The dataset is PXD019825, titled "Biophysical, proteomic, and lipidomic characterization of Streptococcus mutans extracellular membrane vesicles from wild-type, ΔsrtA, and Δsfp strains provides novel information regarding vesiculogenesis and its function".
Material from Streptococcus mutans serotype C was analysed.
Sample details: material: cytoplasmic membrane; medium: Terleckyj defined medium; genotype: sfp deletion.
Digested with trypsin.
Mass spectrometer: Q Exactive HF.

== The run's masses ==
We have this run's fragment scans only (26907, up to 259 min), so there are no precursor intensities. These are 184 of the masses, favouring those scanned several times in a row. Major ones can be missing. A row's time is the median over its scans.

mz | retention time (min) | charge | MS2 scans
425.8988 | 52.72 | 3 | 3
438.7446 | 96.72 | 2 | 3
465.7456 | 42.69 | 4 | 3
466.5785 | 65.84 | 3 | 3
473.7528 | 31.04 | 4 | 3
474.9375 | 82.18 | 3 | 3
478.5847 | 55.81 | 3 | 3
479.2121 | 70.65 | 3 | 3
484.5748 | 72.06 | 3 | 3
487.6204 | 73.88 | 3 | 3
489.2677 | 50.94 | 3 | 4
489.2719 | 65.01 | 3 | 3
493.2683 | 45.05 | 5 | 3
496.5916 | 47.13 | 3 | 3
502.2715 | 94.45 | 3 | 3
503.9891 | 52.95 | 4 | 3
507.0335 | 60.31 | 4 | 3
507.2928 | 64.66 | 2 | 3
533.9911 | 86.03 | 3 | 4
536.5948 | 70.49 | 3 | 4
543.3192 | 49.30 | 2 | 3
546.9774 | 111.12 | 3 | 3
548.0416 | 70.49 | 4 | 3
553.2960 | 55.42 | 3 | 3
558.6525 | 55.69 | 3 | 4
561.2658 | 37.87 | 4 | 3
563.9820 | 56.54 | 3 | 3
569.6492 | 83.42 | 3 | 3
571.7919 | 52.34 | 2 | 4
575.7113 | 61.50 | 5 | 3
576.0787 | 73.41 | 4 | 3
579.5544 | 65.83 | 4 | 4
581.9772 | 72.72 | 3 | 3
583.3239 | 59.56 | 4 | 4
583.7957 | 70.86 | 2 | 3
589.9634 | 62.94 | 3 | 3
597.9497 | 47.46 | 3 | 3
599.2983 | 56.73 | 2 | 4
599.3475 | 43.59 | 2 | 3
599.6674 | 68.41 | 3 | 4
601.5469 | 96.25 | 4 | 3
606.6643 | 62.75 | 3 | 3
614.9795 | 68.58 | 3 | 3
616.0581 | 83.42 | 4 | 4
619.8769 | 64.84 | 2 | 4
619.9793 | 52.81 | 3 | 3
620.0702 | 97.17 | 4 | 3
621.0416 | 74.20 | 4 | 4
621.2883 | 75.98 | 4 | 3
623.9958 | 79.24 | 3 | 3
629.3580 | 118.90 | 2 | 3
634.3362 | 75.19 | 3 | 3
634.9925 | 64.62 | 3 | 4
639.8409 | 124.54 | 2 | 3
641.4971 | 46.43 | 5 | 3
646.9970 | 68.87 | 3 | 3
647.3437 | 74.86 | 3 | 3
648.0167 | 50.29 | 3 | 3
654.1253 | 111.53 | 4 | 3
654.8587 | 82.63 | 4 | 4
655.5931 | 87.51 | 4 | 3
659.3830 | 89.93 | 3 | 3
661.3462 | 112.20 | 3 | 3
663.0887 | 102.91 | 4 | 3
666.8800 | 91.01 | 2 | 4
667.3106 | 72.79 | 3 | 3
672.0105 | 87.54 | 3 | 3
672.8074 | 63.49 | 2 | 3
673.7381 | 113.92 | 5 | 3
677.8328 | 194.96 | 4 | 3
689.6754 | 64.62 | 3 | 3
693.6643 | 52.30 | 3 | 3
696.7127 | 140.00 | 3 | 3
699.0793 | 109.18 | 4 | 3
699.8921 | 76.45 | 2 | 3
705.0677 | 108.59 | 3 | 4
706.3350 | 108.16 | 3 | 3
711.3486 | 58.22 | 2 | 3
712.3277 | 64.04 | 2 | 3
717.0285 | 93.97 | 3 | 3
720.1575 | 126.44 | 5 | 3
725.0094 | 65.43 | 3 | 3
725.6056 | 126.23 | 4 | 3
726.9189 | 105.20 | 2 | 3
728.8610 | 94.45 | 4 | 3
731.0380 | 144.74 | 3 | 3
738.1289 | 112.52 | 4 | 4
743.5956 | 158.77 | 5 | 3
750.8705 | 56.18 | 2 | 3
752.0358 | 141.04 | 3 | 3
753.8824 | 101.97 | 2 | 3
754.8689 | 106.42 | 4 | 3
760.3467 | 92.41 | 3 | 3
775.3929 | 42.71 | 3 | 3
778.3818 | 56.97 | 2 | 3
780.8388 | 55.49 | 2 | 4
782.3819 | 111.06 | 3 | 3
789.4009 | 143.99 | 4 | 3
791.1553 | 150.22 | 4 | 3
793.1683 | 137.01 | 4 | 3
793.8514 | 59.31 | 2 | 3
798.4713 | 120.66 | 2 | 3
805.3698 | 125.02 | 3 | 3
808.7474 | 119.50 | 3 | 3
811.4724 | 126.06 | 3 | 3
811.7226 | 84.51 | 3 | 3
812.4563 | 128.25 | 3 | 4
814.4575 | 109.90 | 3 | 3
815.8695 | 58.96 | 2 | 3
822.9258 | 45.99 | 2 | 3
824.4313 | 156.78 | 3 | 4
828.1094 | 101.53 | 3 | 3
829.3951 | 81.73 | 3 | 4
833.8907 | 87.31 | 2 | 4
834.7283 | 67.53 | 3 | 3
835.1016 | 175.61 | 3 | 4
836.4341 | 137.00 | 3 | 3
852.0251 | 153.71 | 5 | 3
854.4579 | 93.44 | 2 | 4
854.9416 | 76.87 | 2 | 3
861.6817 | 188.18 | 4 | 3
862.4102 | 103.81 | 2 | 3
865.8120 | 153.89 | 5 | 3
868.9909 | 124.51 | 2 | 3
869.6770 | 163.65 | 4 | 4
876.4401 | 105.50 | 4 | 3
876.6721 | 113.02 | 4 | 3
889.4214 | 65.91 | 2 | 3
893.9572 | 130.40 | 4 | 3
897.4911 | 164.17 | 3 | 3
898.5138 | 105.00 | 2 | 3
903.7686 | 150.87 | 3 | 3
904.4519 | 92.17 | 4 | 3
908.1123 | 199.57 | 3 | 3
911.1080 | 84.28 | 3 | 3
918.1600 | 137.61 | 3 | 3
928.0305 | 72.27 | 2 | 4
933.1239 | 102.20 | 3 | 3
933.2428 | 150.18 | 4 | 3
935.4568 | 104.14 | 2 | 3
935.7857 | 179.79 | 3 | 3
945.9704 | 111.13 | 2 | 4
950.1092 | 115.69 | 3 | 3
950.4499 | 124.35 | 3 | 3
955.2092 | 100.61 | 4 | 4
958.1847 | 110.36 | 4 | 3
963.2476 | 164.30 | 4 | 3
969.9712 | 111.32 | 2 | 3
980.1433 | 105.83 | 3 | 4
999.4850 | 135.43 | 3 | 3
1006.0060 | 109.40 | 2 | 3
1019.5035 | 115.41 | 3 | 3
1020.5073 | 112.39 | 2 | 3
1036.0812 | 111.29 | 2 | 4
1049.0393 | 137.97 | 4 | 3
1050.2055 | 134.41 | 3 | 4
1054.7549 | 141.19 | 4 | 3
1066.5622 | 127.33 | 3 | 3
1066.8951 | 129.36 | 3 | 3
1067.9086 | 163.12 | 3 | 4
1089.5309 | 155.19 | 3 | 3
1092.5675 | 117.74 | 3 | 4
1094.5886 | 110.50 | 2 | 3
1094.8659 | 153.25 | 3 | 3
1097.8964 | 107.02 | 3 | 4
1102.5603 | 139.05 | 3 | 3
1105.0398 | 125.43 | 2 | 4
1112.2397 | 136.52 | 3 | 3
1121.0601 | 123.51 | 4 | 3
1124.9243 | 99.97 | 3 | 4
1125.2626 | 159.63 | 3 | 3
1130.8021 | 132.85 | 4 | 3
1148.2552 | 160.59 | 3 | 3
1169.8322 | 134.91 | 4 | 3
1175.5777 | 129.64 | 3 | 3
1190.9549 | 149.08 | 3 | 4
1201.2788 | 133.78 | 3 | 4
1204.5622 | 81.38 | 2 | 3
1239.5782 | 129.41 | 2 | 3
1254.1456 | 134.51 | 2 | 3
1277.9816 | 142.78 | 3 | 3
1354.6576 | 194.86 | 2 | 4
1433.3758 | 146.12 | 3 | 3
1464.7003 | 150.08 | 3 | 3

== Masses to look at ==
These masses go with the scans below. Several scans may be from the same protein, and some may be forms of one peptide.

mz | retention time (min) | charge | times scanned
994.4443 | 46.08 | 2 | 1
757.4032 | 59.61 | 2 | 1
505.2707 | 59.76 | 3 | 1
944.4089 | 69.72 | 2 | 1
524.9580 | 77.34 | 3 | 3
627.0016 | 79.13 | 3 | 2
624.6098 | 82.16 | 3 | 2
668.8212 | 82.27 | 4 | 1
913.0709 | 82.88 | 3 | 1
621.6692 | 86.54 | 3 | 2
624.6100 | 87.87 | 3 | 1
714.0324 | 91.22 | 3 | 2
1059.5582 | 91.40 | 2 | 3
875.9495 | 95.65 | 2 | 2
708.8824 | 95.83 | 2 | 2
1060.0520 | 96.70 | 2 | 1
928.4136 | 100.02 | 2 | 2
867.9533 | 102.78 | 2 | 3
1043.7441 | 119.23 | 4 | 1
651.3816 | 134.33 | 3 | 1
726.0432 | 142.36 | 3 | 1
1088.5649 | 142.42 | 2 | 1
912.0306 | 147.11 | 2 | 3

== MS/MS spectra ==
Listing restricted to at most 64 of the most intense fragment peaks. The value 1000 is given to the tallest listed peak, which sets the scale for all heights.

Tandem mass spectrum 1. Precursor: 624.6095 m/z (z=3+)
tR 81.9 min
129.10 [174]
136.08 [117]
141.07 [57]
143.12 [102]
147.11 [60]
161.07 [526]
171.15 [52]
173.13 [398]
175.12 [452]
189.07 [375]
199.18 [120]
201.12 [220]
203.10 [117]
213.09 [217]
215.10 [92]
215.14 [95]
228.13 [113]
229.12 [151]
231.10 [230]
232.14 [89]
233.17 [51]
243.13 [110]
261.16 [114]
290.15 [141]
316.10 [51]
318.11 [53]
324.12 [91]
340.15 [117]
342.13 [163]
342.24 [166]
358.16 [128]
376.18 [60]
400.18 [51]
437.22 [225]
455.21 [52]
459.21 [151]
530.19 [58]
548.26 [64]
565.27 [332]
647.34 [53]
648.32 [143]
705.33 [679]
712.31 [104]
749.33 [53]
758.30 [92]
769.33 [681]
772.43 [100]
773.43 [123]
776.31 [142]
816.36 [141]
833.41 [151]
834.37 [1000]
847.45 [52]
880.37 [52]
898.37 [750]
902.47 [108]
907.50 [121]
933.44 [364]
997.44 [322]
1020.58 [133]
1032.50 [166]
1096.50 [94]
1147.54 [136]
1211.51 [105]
What it could be: {"GMETELDVVEGM(ox)QFDR": "99%"}
Peaks accounted for:
| m/z | ion |
|---|---|
| 161.07 | a2 |
| 175.12 | y1 |
| 189.07 | b2 |
| 290.15 | y2 |
| 318.11 | b3 |
| 340.15 | ELD-H2O internal |
| 358.16 | ELD internal |
| 437.22 | y3 |
| 459.21 | TELD internal |
| 530.19 | b5-H2O |
| 565.27 | y4 |
| 705.33 | y6-CH4SO |
| 712.31 | y5 |
| 758.30 | b7-H2O |
| 769.33 | y6 |
| 776.31 | b7 |
| 834.37 | y7-CH4SO |
| 880.37 | y7-H2O |
| 898.37 | y7 |
| 933.44 | y8-CH4SO |
| 997.44 | y8 |
| 1032.50 | y9-CH4SO |
| 1096.50 | y9 |
| 1147.54 | y10-CH4SO |

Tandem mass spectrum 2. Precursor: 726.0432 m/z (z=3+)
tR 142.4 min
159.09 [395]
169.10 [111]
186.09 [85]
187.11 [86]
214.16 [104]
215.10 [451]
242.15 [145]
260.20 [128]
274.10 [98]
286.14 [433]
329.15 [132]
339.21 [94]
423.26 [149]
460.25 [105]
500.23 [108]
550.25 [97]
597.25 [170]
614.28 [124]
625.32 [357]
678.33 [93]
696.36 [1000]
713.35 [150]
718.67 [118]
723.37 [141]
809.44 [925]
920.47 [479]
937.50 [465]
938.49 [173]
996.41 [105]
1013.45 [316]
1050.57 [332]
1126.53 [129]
What it could be: {"VDAVDNVNADLLQIASDYLK": "99%"}
Peaks accounted for:
| m/z | ion |
|---|---|
| 186.09 | NA internal |
| 187.11 | a2 |
| 214.16 | LQ-CO internal |
| 215.10 | b2 |
| 242.15 | LQ internal |
| 260.20 | y2 |
| 274.10 | ASD internal |
| 286.14 | b3 |
| 329.15 | VDN internal |
| 423.26 | y3 |
| 460.25 | y8-H2O++ |
| 500.23 | b5 |
| 597.25 | b6-NH3 |
| 614.28 | b6 |
| 625.32 | y5 |
| 696.36 | y6 |
| 713.35 | b7 |
| 809.44 | y7 |
| 920.47 | y8-NH3 |
| 937.50 | y8 |
| 1013.45 | b10 |
| 1050.57 | y9 |
| 1126.53 | b11 |

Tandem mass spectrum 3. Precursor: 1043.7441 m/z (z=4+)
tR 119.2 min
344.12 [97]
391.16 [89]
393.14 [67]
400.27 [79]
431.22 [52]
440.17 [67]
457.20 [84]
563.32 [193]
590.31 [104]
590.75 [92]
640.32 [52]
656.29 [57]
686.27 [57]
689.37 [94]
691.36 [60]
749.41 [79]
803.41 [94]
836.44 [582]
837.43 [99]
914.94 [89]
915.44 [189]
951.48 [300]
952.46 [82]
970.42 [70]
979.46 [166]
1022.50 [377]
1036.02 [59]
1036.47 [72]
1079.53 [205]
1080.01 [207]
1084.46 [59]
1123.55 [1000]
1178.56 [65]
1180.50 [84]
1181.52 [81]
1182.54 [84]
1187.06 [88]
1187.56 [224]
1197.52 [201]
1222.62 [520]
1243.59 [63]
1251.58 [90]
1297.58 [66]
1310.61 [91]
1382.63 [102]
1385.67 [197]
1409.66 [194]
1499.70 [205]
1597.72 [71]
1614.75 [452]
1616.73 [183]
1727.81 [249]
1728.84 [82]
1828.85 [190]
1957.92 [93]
What it could be: {"LNNDYTPHNQIVNFENTSLETIDNYVTADSWYRPK": "99%"}
Peaks accounted for:
| m/z | ion |
|---|---|
| 344.12 | NND internal |
| 391.16 | NFE internal |
| 393.14 | NDY internal |
| 400.27 | y3 |
| 440.17 | b4-NH3 |
| 457.20 | b4 |
| 563.32 | y4 |
| 590.75 | b10-NH3++ |
| 689.37 | PHNQIV internal |
| 749.41 | y5 |
| 836.44 | y6 |
| 914.94 | y15++ |
| 915.44 | y15++ isotope |
| 951.48 | y7 |
| 979.46 | y16++ |
| 1022.50 | y8 |
| 1036.02 | y17++ |
| 1079.53 | y18++ |
| 1123.55 | y9 |
| 1178.56 | y20-NH3++ |
| 1180.50 | b10-NH3 |
| 1187.06 | y20++ |
| 1187.56 | y20++ isotope |
| 1197.52 | b10 |
| 1222.62 | y10 |
| 1251.58 | y21++ |
| 1310.61 | b11 |
| 1385.67 | y11 |
| 1409.66 | b12 |
| 1499.70 | y12 |
| 1597.72 | y13-NH3 |
| 1614.75 | y13 |
| 1727.81 | y14 |
| 1828.85 | y15 |
| 1957.92 | y16 |

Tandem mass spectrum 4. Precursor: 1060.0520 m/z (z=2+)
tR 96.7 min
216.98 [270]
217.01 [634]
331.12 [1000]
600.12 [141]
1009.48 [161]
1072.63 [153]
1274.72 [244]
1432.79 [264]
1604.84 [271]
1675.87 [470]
What it could be: {"TNDIAGDGTTTATVLTQ(deam)AIVR": "75%"}
Peaks accounted for:
| m/z | ion |
|---|---|
| 331.12 | b3 |
| 1072.63 | y10 |
| 1274.72 | y12 |
| 1432.79 | y14 |
| 1604.84 | y16 |
| 1675.87 | y17 |

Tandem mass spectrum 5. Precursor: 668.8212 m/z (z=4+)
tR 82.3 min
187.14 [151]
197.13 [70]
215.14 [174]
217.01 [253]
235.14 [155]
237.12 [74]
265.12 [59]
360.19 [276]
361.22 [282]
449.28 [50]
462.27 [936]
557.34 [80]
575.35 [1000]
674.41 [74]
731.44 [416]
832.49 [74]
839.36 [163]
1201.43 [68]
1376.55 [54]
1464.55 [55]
What it could be: {"ITYVEGDKSHMDWDYTGVLTSVR": "90%"}
Peaks accounted for:
| m/z | ion |
|---|---|
| 187.14 | a2 |
| 197.13 | b2-H2O |
| 215.14 | b2 |
| 237.12 | TY-CO internal |
| 265.12 | TY internal |
| 360.19 | b3-H2O |
| 361.22 | y3 |
| 462.27 | y4 |
| 557.34 | y5-H2O |
| 575.35 | y5 |
| 674.41 | y6 |
| 731.44 | y7 |
| 832.49 | y8 |
| 839.36 | b14++ |

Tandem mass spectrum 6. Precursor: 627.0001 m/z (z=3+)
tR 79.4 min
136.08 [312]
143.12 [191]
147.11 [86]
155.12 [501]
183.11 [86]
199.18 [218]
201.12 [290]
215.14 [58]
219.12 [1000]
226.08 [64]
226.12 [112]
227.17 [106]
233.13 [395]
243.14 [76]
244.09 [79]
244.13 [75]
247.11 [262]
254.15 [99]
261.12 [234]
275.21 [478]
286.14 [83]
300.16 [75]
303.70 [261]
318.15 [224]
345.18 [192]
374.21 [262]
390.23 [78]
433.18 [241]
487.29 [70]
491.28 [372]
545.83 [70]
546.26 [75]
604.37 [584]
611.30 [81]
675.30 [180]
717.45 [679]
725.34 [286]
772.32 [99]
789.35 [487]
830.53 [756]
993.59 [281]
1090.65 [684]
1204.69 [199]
What it could be: {"M(ox)VADLENPYLLITDKK": "99%"}
Peaks accounted for:
| m/z | ion |
|---|---|
| 136.08 | imm. Y |
| 147.11 | y1 |
| 183.11 | b2-CH4SO |
| 199.18 | LL-CO internal |
| 215.14 | IT internal |
| 219.12 | a2 |
| 226.08 | EN-H2O internal |
| 227.17 | LL internal |
| 233.13 | PY-CO internal |
| 243.14 | LE internal |
| 244.09 | EN internal |
| 244.13 | DK internal |
| 247.11 | b2 |
| 254.15 | b3-CH4SO |
| 261.12 | PY internal |
| 275.21 | y2 |
| 286.14 | VAD internal |
| 300.16 | ADL internal |
| 318.15 | b3 |
| 345.18 | TDK internal |
| 374.21 | PYL internal |
| 390.23 | y3 |
| 433.18 | b4 |
| 487.29 | PYLL internal |
| 491.28 | y4 |
| 545.83 | y9++ |
| 546.26 | b5 |
| 604.37 | y5 |
| 611.30 | b6-CH4SO |
| 675.30 | b6 |
| 717.45 | y6 |
| 725.34 | b7-CH4SO |
| 772.32 | b7-NH3 |
| 789.35 | b7 |
| 830.53 | y7 |
| 993.59 | y8 |
| 1090.65 | y9 |
| 1204.69 | y10 |

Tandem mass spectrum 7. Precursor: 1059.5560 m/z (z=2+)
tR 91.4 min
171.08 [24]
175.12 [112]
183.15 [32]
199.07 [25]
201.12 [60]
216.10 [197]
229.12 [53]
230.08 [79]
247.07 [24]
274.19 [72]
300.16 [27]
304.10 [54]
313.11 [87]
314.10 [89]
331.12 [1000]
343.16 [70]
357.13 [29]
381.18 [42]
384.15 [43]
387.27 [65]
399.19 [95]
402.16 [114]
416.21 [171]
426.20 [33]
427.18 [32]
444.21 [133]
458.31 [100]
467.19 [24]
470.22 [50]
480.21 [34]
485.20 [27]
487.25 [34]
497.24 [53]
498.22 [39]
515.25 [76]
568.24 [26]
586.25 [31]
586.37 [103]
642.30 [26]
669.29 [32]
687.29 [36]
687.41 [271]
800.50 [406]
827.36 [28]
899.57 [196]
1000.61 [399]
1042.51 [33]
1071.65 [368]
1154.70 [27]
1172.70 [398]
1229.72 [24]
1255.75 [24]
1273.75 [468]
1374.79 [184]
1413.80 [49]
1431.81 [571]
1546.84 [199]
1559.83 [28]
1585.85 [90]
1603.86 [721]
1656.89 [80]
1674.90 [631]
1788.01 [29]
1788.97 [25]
What it could be: {"TNDIAGDGTTTATVLTQAIVR": "99%"}
Peaks accounted for:
| m/z | ion |
|---|---|
| 175.12 | y1 |
| 199.07 | b2-NH3 |
| 201.12 | TV internal |
| 216.10 | b2 |
| 229.12 | DI internal |
| 230.08 | ND internal |
| 274.19 | y2 |
| 300.16 | DIA internal |
| 313.11 | b3-H2O |
| 314.10 | b3-NH3 |
| 331.12 | b3 |
| 343.16 | NDI internal |
| 387.27 | y3 |
| 416.21 | a4 |
| 426.20 | b4-H2O |
| 427.18 | b4-NH3 |
| 444.21 | b4 |
| 458.31 | y4 |
| 487.25 | a5 |
| 497.24 | b5-H2O |
| 498.22 | b5-NH3 |
| 515.25 | b5 |
| 586.37 | y5 |
| 669.29 | b7-H2O |
| 687.29 | b7 |
| 687.41 | y6 |
| 800.50 | y7 |
| 827.36 | b9-H2O |
| 899.57 | y8 |
| 1000.61 | y9 |
| 1071.65 | y10 |
| 1172.70 | y11 |
| 1273.75 | y12 |
| 1374.79 | y13 |
| 1413.80 | y14-H2O |
| 1431.81 | y14 |
| 1546.84 | y15 |
| 1585.85 | y16-H2O |
| 1603.86 | y16 |
| 1656.89 | y17-H2O |
| 1674.90 | y17 |

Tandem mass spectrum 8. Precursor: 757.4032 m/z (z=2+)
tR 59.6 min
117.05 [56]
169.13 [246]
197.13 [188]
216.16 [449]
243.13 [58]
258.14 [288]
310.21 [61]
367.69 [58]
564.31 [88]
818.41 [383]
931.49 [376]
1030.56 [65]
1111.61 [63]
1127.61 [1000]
What it could be: {"SGLEPVITNSLNNR": "90%"}
Peaks accounted for:
| m/z | ion |
|---|---|
| 169.13 | PV-CO internal |
| 197.13 | PV internal |
| 243.13 | LE internal |
| 258.14 | b3 |
| 310.21 | PVI internal |
| 564.31 | y10++ |
| 818.41 | y7 |
| 931.49 | y8 |
| 1030.56 | y9 |
| 1127.61 | y10 |

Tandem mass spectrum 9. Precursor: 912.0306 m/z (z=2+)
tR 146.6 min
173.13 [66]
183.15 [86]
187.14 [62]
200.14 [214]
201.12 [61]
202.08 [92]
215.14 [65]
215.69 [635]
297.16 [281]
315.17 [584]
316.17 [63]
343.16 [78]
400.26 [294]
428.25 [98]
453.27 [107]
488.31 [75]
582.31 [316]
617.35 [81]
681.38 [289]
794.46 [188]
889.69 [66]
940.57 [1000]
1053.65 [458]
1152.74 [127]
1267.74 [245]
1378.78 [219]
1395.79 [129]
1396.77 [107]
What it could be: {"ISNIQDVLPLLEEVLK": "99%"}
Peaks accounted for:
| m/z | ion |
|---|---|
| 173.13 | a2 |
| 201.12 | b2 |
| 202.08 | SN internal |
| 297.16 | b3-H2O |
| 315.17 | b3 |
| 343.16 | QDV internal |
| 400.26 | a4 |
| 428.25 | b4 |
| 453.27 | PLLE internal |
| 488.31 | y4 |
| 582.31 | PLLEE internal |
| 617.35 | y5 |
| 681.38 | PLLEEV internal |
| 940.57 | y8 |
| 1053.65 | y9 |
| 1152.74 | y10 |
| 1267.74 | y11 |
| 1378.78 | y12-NH3 |
| 1395.79 | y12 |

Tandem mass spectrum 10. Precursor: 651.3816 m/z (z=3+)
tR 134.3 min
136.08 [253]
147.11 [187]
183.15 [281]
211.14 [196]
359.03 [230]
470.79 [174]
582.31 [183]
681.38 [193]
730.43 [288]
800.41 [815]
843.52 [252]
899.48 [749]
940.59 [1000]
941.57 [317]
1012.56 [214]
What it could be: {"KISN(deam)IQDVLPLLEEVLK": "55%", "KISNIQ(deam)DVLPLLEEVLK": "30%"}
Peaks accounted for under the best match:
| m/z | ion |
|---|---|
| 147.11 | y1 |
| 183.15 | LP-CO internal |
| 211.14 | LP internal |
| 470.79 | y8++ |
| 582.31 | PLLEE internal |
| 681.38 | PLLEEV internal |
| 730.43 | y6 |
| 800.41 | b7 |
| 843.52 | y7 |
| 899.48 | b8 |
| 1012.56 | b9 |

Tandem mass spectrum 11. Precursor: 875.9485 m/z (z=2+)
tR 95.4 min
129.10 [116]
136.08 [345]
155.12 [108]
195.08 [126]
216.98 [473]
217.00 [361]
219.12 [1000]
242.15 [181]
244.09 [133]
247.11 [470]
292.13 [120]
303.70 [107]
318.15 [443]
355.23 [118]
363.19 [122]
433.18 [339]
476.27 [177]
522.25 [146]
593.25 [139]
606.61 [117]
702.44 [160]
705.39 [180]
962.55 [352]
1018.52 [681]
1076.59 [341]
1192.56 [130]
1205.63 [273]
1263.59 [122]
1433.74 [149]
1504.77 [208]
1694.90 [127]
Compared with scan 6, this peptide measures about 128.10 Da lighter. Shared peaks include scan 6's b2, b3 and b4. Moved by the same mass: that scan's y4 to 363.19 (y3 here), y5 to 476.27 (y4 here), y7 to 702.44 (y6 here), y9 to 962.55 (y8 here), y10 to 1076.59 (y9 here).
What it could be: {"M(ox)VADLENPYLLITDK": "99%"}
Peaks accounted for:
| m/z | ion |
|---|---|
| 129.10 | y1-H2O |
| 136.08 | imm. Y |
| 219.12 | a2 |
| 244.09 | EN internal |
| 247.11 | b2 |
| 318.15 | b3 |
| 363.19 | y3 |
| 433.18 | b4 |
| 476.27 | y4 |
| 702.44 | y6 |
| 962.55 | y8 |
| 1076.59 | y9 |
| 1205.63 | y10 |
| 1433.74 | y12 |
| 1504.77 | y13 |

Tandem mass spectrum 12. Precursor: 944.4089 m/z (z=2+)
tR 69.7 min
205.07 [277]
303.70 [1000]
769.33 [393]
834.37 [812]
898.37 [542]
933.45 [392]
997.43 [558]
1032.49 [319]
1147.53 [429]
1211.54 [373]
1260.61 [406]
Compared with scan 1, this peptide measures about 16.00 Da heavier. Recurring here: scan 1's y6, y7 and y8. Shifted by that mass: that scan's b2 to 205.07.
What it could be: {"GM(ox)ETELDVVEGM(ox)QFDR": "90%"}
Peaks accounted for:
| m/z | ion |
|---|---|
| 205.07 | b2 |
| 769.33 | y6 |
| 834.37 | y7-CH4SO |
| 898.37 | y7 |
| 933.45 | y8-CH4SO |
| 997.43 | y8 |
| 1211.54 | y10 |

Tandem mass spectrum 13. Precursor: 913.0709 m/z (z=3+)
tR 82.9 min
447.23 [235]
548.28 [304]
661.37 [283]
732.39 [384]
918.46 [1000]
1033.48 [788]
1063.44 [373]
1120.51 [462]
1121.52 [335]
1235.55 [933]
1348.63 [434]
What it could be: {"FEADKDGNWYYLDSN(deam)GEALTGSQR": "90%"}
Peaks accounted for:
| m/z | ion |
|---|---|
| 447.23 | y4 |
| 548.28 | y5 |
| 661.37 | y6 |
| 732.39 | y7 |
| 918.46 | y9 |
| 1033.48 | y10 |
| 1063.44 | b9 |
| 1120.51 | y11 |
| 1235.55 | y12 |
| 1348.63 | y13 |

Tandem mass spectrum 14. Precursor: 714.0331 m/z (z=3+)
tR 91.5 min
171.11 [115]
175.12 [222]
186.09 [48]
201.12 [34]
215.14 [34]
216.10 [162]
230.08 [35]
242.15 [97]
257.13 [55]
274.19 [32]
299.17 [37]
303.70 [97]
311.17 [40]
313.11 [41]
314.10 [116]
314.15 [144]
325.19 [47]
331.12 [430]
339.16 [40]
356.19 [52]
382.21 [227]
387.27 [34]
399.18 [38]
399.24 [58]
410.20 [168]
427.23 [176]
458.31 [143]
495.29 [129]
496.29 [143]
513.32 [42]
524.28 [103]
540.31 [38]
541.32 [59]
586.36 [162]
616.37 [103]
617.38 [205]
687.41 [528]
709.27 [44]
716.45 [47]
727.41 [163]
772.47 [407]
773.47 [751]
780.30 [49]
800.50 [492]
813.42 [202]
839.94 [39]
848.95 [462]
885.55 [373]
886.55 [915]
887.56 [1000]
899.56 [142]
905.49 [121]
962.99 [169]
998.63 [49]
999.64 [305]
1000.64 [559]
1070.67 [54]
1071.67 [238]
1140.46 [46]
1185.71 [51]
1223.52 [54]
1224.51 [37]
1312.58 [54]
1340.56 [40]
Compared with scan 7, this peptide measures about 21.98 Da heavier. The peaks in common include scan 7's y1, y2, y3, y4, y5, y6, y7 and y8. Moved by the same mass: scan 7's b7 to 709.27.
What it could be: {"TNDIAGDGTTTATVLTQAIVR with a sodium ion in place of a proton (+21.982 Da); the site is not settled": "90%"}
Peaks accounted for:
| m/z | ion |
|---|---|
| 175.12 | y1 |
| 216.10 | b2 |
| 242.15 | IAG internal |
| 274.19 | y2 |
| 313.11 | b3-H2O |
| 314.10 | b3-NH3 |
| 331.12 | b3 |
| 387.27 | y3 |
| 458.31 | y4 |
| 586.36 | y5 |
| 687.41 | y6 |
| 709.27 | b7 |
| 800.50 | y7 |
| 813.42 | y16++ |
| 839.94 | y17-H2O++ |
| 848.95 | y17++ |
| 899.56 | y8 |
| 905.49 | y18++ |
| 962.99 | y19++ |
| 1223.52 | b13-H2O |
| 1224.51 | b13-NH3 |

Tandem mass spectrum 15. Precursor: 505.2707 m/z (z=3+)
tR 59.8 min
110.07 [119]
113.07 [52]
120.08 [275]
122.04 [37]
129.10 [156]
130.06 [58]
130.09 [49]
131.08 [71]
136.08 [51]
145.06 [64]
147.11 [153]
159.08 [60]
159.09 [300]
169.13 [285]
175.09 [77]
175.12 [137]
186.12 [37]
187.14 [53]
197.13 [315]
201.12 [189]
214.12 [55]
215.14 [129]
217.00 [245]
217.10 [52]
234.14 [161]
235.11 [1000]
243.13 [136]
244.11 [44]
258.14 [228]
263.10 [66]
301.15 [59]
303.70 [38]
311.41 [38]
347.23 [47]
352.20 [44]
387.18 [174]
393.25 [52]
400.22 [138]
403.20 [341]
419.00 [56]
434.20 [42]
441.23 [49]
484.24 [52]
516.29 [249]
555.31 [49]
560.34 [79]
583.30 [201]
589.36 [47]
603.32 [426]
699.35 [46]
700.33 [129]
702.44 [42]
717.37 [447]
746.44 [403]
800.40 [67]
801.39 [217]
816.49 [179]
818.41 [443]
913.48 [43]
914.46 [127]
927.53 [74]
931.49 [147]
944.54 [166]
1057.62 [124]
Same neutral mass as scan 8, in a different charge state and at about the same time. Recurring here: scan 8's b3, y7 and y8.
What it could be: {"SGLEPVITNSLNNR": "99%"}
Peaks accounted for:
| m/z | ion |
|---|---|
| 145.06 | b2 |
| 175.12 | y1 |
| 258.14 | b3 |
| 387.18 | b4 |
| 403.20 | y3 |
| 484.24 | b5 |
| 516.29 | y4 |
| 555.31 | y10-H2O++ |
| 583.30 | b6 |
| 603.32 | y5 |
| 699.35 | y6-H2O |
| 700.33 | y6-NH3 |
| 717.37 | y6 |
| 800.40 | y7-H2O |
| 801.39 | y7-NH3 |
| 818.41 | y7 |
| 913.48 | y8-H2O |
| 914.46 | y8-NH3 |
| 931.49 | y8 |

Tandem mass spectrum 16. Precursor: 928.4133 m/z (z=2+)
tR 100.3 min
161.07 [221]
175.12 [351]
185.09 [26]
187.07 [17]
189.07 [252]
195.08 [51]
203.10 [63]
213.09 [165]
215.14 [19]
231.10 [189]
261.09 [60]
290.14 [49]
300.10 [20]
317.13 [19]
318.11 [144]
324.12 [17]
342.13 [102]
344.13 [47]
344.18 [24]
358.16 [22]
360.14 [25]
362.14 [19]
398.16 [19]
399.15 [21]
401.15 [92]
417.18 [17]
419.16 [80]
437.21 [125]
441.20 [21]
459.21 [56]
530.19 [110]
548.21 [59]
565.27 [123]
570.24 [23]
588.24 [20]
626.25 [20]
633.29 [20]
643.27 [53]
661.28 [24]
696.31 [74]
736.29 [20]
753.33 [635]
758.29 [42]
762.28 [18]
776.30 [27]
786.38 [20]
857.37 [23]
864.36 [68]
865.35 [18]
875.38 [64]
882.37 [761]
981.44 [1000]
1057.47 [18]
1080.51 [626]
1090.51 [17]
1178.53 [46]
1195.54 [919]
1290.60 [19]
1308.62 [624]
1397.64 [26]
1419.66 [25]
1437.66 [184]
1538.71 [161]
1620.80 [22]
Against scan 1, the neutral mass is about 15.99 Da lighter. The peaks in common include scan 1's b2, b3, b7, y1, y2, y3 and y4. Moved by the same mass: that scan's y5 to 696.31, y6 to 753.33, y7 to 882.37, y8 to 981.44, y9 to 1080.51.
What it could be: {"GMETELDVVEGMQFDR": "99%"}
Peaks accounted for:
| m/z | ion |
|---|---|
| 161.07 | a2 |
| 175.12 | y1 |
| 187.07 | EG internal |
| 189.07 | b2 |
| 203.10 | ET-CO internal |
| 213.09 | ET-H2O internal |
| 231.10 | ET internal |
| 261.09 | ME internal |
| 290.14 | y2 |
| 300.10 | b3-H2O |
| 317.13 | GMQ internal |
| 318.11 | b3 |
| 342.13 | ETE-H2O internal |
| 344.13 | MET-H2O internal |
| 344.18 | TEL internal |
| 360.14 | ETE internal |
| 362.14 | MET internal |
| 401.15 | b4-H2O |
| 417.18 | VEGM internal |
| 419.16 | b4 |
| 437.21 | y3 |
| 459.21 | TELD internal |
| 530.19 | b5-H2O |
| 548.21 | b5 |
| 565.27 | y4 |
| 633.29 | a6 |
| 643.27 | b6-H2O |
| 661.28 | b6 |
| 696.31 | y5 |
| 753.33 | y6 |
| 758.29 | b7-H2O |
| 776.30 | b7 |
| 857.37 | b8-H2O |
| 864.36 | y7-H2O |
| 865.35 | y7-NH3 |
| 875.38 | b8 |
| 882.37 | y7 |
| 981.44 | y8 |
| 1080.51 | y9 |
| 1195.54 | y10 |
| 1308.62 | y11 |
| 1419.66 | y12-H2O |
| 1437.66 | y12 |
| 1538.71 | y13 |

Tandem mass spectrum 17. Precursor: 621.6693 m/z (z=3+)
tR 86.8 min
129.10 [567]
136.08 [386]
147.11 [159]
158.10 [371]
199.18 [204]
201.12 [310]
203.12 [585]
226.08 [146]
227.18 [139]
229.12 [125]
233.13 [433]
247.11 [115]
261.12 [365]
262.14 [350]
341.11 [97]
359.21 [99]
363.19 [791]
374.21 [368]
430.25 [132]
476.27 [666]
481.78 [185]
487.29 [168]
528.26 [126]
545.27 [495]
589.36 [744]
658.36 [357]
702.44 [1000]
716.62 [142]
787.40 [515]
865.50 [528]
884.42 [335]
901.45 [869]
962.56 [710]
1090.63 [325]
Compared with scan 11, this peptide measures about 112.10 Da heavier. Shared peaks include scan 11's y3, y4, y6 and y8. Moved by the same mass: that scan's b2 to 359.21 (b3 here), b3 to 430.25 (b4 here), b4 to 545.27 (b5 here).
What it could be: {"KMVADLENPYLLITDK": "99%"}
Peaks accounted for:
| m/z | ion |
|---|---|
| 129.10 | y1-H2O |
| 136.08 | imm. Y |
| 147.11 | y1 |
| 199.18 | LL-CO internal |
| 201.12 | DL-CO internal |
| 227.18 | LL internal |
| 229.12 | DL internal |
| 233.13 | PY-CO internal |
| 261.12 | PY internal |
| 262.14 | y2 |
| 359.21 | b3 |
| 363.19 | y3 |
| 374.21 | PYL internal |
| 430.25 | b4 |
| 476.27 | y4 |
| 481.78 | y8++ |
| 487.29 | PYLL internal |
| 545.27 | b5 |
| 589.36 | y5 |
| 658.36 | b6 |
| 702.44 | y6 |
| 787.40 | b7 |
| 865.50 | y7 |
| 884.42 | b8-NH3 |
| 901.45 | b8 |
| 962.56 | y8 |

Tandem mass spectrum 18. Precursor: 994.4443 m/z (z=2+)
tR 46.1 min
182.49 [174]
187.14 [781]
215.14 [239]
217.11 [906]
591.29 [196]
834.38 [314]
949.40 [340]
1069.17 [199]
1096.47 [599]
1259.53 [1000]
What it could be: {"TINGNTQYFDQDGC(cam)QVK": "90%"}
Peaks accounted for:
| m/z | ion |
|---|---|
| 187.14 | a2 |
| 215.14 | b2 |
| 591.29 | y5 |
| 834.38 | y7 |
| 949.40 | y8 |
| 1096.47 | y9 |
| 1259.53 | y10 |

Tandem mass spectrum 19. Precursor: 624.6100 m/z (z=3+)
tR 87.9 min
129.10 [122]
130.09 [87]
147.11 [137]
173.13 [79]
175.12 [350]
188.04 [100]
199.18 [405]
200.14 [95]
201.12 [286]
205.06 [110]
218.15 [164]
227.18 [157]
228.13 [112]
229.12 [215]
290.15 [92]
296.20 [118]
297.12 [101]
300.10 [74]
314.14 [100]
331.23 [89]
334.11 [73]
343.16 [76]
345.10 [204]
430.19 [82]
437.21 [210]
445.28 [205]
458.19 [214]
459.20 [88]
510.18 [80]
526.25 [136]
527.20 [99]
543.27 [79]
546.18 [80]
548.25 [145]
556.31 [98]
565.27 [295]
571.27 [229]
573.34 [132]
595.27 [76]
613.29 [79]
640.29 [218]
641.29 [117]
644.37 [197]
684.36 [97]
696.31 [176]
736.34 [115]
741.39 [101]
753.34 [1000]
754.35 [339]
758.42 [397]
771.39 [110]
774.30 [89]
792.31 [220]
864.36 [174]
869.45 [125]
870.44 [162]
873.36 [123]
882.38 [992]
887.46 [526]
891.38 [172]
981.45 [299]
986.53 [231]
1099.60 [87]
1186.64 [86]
Same precursor as scan 1, but 6 min later. A modification may sit on another residue here, which would move the fragments between the two sites. Shared peaks include scan 1's y1, y2, y3 and y4.
What it could be: {"GM(ox)ETELDVVEGMQFDR": "99%"}
Peaks accounted for:
| m/z | ion |
|---|---|
| 175.12 | y1 |
| 205.06 | b2 |
| 290.15 | y2 |
| 334.11 | b3 |
| 437.21 | y3 |
| 546.18 | b5-H2O |
| 548.25 | y4-NH3 |
| 565.27 | y4 |
| 613.29 | b6-CH4SO |
| 696.31 | y5 |
| 753.34 | y6 |
| 774.30 | b7-H2O |
| 792.31 | b7 |
| 864.36 | y7-H2O |
| 873.36 | b8-H2O |
| 882.38 | y7 |
| 891.38 | b8 |
| 981.45 | y8 |
Apparently also in the isolation window: IIDDNLSLVENAQNLAK (3+), giving y1 147.11, y2 218.15, b2 227.18, y3 331.23, y4 445.28, b5 571.27, y5 573.34, y6 644.37, b6 684.36, y7 758.42, b7 771.39, y8 887.46, y9 986.53, y11 1186.64

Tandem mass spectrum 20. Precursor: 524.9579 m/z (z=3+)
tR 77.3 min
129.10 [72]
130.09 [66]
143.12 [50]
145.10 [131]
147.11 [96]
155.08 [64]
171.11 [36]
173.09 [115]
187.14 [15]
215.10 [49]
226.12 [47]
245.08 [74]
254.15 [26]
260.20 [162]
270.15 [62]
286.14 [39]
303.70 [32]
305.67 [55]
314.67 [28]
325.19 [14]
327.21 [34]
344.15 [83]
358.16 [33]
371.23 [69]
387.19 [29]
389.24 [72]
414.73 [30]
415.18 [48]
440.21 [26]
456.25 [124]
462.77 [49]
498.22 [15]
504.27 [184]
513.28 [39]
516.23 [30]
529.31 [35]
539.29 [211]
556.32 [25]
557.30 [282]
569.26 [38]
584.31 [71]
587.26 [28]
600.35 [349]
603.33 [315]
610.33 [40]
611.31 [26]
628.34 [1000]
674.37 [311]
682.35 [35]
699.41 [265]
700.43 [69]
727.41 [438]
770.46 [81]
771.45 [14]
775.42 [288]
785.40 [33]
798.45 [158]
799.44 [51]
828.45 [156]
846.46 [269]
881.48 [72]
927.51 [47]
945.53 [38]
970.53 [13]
What it could be: {"RGIETAVATAVDELK": "99%"}
Peaks accounted for:
| m/z | ion |
|---|---|
| 129.10 | y1-H2O |
| 130.09 | y1-NH3 |
| 143.12 | GI-CO internal |
| 145.10 | TA-CO internal |
| 147.11 | y1 |
| 155.08 | TA-H2O internal |
| 171.11 | GI internal |
| 173.09 | TA internal |
| 215.10 | VD internal |
| 245.08 | DE internal |
| 260.20 | y2 |
| 270.15 | b5-H2O++ |
| 286.14 | AVD internal |
| 305.67 | b6-H2O++ |
| 314.67 | b6++ |
| 327.21 | b3 |
| 344.15 | VDE internal |
| 358.16 | DEL internal |
| 371.23 | y3-H2O |
| 387.19 | TAVD internal |
| 389.24 | y3 |
| 414.73 | y8-H2O++ |
| 456.25 | b4 |
| 504.27 | y4 |
| 529.31 | a5 |
| 539.29 | b5-H2O |
| 557.30 | b5 |
| 600.35 | a6 |
| 603.33 | y5 |
| 610.33 | b6-H2O |
| 611.31 | b6-NH3 |
| 628.34 | b6 |
| 674.37 | y6 |
| 699.41 | a7 |
| 727.41 | b7 |
| 775.42 | y7 |
| 798.45 | b8 |
| 828.45 | y8-H2O |
| 846.46 | y8 |
| 881.48 | b9-H2O |
| 927.51 | y9-H2O |
| 945.53 | y9 |
| 970.53 | b10 |

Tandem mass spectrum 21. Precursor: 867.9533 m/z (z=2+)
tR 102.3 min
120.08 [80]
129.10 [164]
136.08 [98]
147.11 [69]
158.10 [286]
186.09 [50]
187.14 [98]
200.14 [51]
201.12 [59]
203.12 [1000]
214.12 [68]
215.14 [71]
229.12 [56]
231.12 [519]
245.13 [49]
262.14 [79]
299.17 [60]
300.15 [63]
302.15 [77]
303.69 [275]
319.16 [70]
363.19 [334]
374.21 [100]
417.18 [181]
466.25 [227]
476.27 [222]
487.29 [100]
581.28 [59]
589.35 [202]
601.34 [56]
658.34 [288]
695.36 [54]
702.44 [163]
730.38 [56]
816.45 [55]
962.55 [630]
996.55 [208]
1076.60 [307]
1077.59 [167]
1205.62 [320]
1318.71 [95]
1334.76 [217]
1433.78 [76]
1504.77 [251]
Compared with scan 11, this peptide measures about 15.99 Da lighter. The peaks in common include scan 11's y3, y4, y6, y8, y9, y10 and y13. Shifted by that mass: that scan's b2 to 231.12, b3 to 302.15, b4 to 417.18.
What it could be: {"MVADLENPYLLITDK": "99%"}
Peaks accounted for:
| m/z | ion |
|---|---|
| 129.10 | y1-H2O |
| 136.08 | imm. Y |
| 147.11 | y1 |
| 187.14 | IT-CO internal |
| 201.12 | DL-CO internal |
| 203.12 | a2 |
| 215.14 | IT internal |
| 229.12 | DL internal |
| 231.12 | b2 |
| 262.14 | y2 |
| 300.15 | ADL internal |
| 302.15 | b3 |
| 363.19 | y3 |
| 374.21 | PYL internal |
| 417.18 | b4 |
| 476.27 | y4 |
| 487.29 | PYLL internal |
| 589.35 | y5 |
| 702.44 | y6 |
| 962.55 | y8 |
| 1076.60 | y9 |
| 1205.62 | y10 |
| 1318.71 | y11 |
| 1504.77 | y13 |

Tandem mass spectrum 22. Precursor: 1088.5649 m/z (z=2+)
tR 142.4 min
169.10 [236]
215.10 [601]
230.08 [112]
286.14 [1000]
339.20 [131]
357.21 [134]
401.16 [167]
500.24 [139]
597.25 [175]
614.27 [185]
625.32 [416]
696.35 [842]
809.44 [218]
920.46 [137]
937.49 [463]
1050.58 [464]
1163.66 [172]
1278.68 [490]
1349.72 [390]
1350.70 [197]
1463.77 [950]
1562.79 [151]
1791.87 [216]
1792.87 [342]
Same neutral mass as scan 2, at another charge and at about the same time. Recurring here: that scan's b3, b5, b6, y5, y6, y7, y8 and y9.
What it could be: {"VDAVDNVNADLLQIASDYLK": "99%"}
Peaks accounted for:
| m/z | ion |
|---|---|
| 215.10 | b2 |
| 230.08 | DN internal |
| 286.14 | b3 |
| 401.16 | DAVD internal |
| 500.24 | b5 |
| 597.25 | b6-NH3 |
| 614.27 | b6 |
| 625.32 | y5 |
| 696.35 | y6 |
| 809.44 | y7 |
| 920.46 | y8-NH3 |
| 937.49 | y8 |
| 1050.58 | y9 |
| 1163.66 | y10 |
| 1278.68 | y11 |
| 1349.72 | y12 |
| 1463.77 | y13 |

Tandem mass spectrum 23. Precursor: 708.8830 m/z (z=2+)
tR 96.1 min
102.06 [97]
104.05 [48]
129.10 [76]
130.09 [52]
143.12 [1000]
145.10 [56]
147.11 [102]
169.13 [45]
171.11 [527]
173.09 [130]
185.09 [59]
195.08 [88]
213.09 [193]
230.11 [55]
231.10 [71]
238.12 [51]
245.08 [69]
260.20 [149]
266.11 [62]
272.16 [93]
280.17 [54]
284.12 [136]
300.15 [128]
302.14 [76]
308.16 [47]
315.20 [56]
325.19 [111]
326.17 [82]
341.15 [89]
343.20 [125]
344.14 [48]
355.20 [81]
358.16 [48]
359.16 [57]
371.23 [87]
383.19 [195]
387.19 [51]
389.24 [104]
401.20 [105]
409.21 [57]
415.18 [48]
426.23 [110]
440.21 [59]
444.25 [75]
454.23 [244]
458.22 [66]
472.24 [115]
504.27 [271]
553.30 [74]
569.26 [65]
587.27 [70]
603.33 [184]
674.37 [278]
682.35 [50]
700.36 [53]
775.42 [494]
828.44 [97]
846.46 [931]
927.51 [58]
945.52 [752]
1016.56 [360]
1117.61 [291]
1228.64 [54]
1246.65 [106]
Compared with scan 20, the neutral mass is about 156.10 Da lighter. The peaks in common include scan 20's y2, y3, y4, y5, y6, y7, y8 and y9. Shifted by that mass: scan 20's b3 to 171.11 (b2 here), b4 to 300.15 (b3 here), b5 to 401.20 (b4 here), b6 to 472.24 (b5 here).
What it could be: {"GIETAVATAVDELK": "99%"}
Peaks accounted for:
| m/z | ion |
|---|---|
| 102.06 | imm. E |
| 129.10 | y1-H2O |
| 130.09 | y1-NH3 |
| 143.12 | a2 |
| 145.10 | TA-CO internal |
| 147.11 | y1 |
| 171.11 | b2 |
| 173.09 | TA internal |
| 213.09 | ET-H2O internal |
| 231.10 | ET internal |
| 245.08 | DE internal |
| 260.20 | y2 |
| 272.16 | a3 |
| 284.12 | ETA-H2O internal |
| 300.15 | b3 |
| 302.14 | ETA internal |
| 343.20 | TAVA internal |
| 344.14 | VDE internal |
| 358.16 | DEL internal |
| 371.23 | y3-H2O |
| 383.19 | b4-H2O |
| 387.19 | TAVD internal |
| 389.24 | y3 |
| 401.20 | b4 |
| 444.25 | a5 |
| 454.23 | b5-H2O |
| 472.24 | b5 |
| 504.27 | y4 |
| 553.30 | b6-H2O |
| 603.33 | y5 |
| 674.37 | y6 |
| 775.42 | y7 |
| 828.44 | y8-H2O |
| 846.46 | y8 |
| 927.51 | y9-H2O |
| 945.52 | y9 |
| 1016.56 | y10 |
| 1117.61 | y11 |
| 1228.64 | y12-H2O |
| 1246.65 | y12 |

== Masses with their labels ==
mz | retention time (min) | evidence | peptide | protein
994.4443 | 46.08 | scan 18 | TINGNTQYFDQDGC(cam)QVK | a variant or close relative of gtfD
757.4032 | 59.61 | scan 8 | SGLEPVITNSLNNR | gtfD
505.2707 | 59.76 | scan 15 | SGLEPVITNSLNNR | gtfD
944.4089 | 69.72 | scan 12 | GM(ox)ETELDVVEGM(ox)QFDR | groEL
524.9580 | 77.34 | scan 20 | RGIETAVATAVDELK | groEL
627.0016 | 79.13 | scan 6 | M(ox)VADLENPYLLITDKK | groEL
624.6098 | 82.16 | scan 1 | GMETELDVVEGM(ox)QFDR | groEL
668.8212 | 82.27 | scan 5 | ITYVEGDKSHMDWDYTGVLTSVR | gtfD
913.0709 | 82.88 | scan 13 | FEADKDGNWYYLDSN(deam)GEALTGSQR | gtfD
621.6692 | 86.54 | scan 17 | KMVADLENPYLLITDK | groEL
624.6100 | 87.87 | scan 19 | GM(ox)ETELDVVEGMQFDR | groEL
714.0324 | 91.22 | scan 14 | TNDIAGDGTTTATVLTQAIVR + a sodium ion in place of a proton (+21.982 Da) (site open) | groEL
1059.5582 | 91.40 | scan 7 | TNDIAGDGTTTATVLTQAIVR | groEL
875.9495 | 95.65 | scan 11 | M(ox)VADLENPYLLITDK | groEL
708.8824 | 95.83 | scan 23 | GIETAVATAVDELK | groEL
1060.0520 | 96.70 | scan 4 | TNDIAGDGTTTATVLTQ(deam)AIVR (uncertain) | groEL, if the peptide is right
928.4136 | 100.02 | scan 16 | GMETELDVVEGMQFDR | groEL
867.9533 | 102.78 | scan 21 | MVADLENPYLLITDK | groEL
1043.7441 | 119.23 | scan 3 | LNNDYTPHNQIVNFENTSLETIDNYVTADSWYRPK | gtfD
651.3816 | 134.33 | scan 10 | KISN(deam)IQDVLPLLEEVLK (site uncertain) | groEL
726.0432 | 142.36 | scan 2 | VDAVDNVNADLLQIASDYLK | gtfD
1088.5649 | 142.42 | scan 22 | VDAVDNVNADLLQIASDYLK | gtfD
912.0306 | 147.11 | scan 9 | ISNIQDVLPLLEEVLK | groEL

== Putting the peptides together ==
- Scans 1, 6, 7, 9, 10, 11, 12, 14, 16, 17, 19, 20, 21 and 23: 9 peptides of Chaperonin GroEL (groEL, Q8CWW6). These scans cover residues 80-100, 117-131, 180-195 and 208-240 of its 542 residues. Scan 4 may belong here too.
- Scans 2, 3, 5, 8, 13, 15, 18 and 22: 6 peptides of Glucosyltransferase-S (gtfD, P49331) or of its close relatives.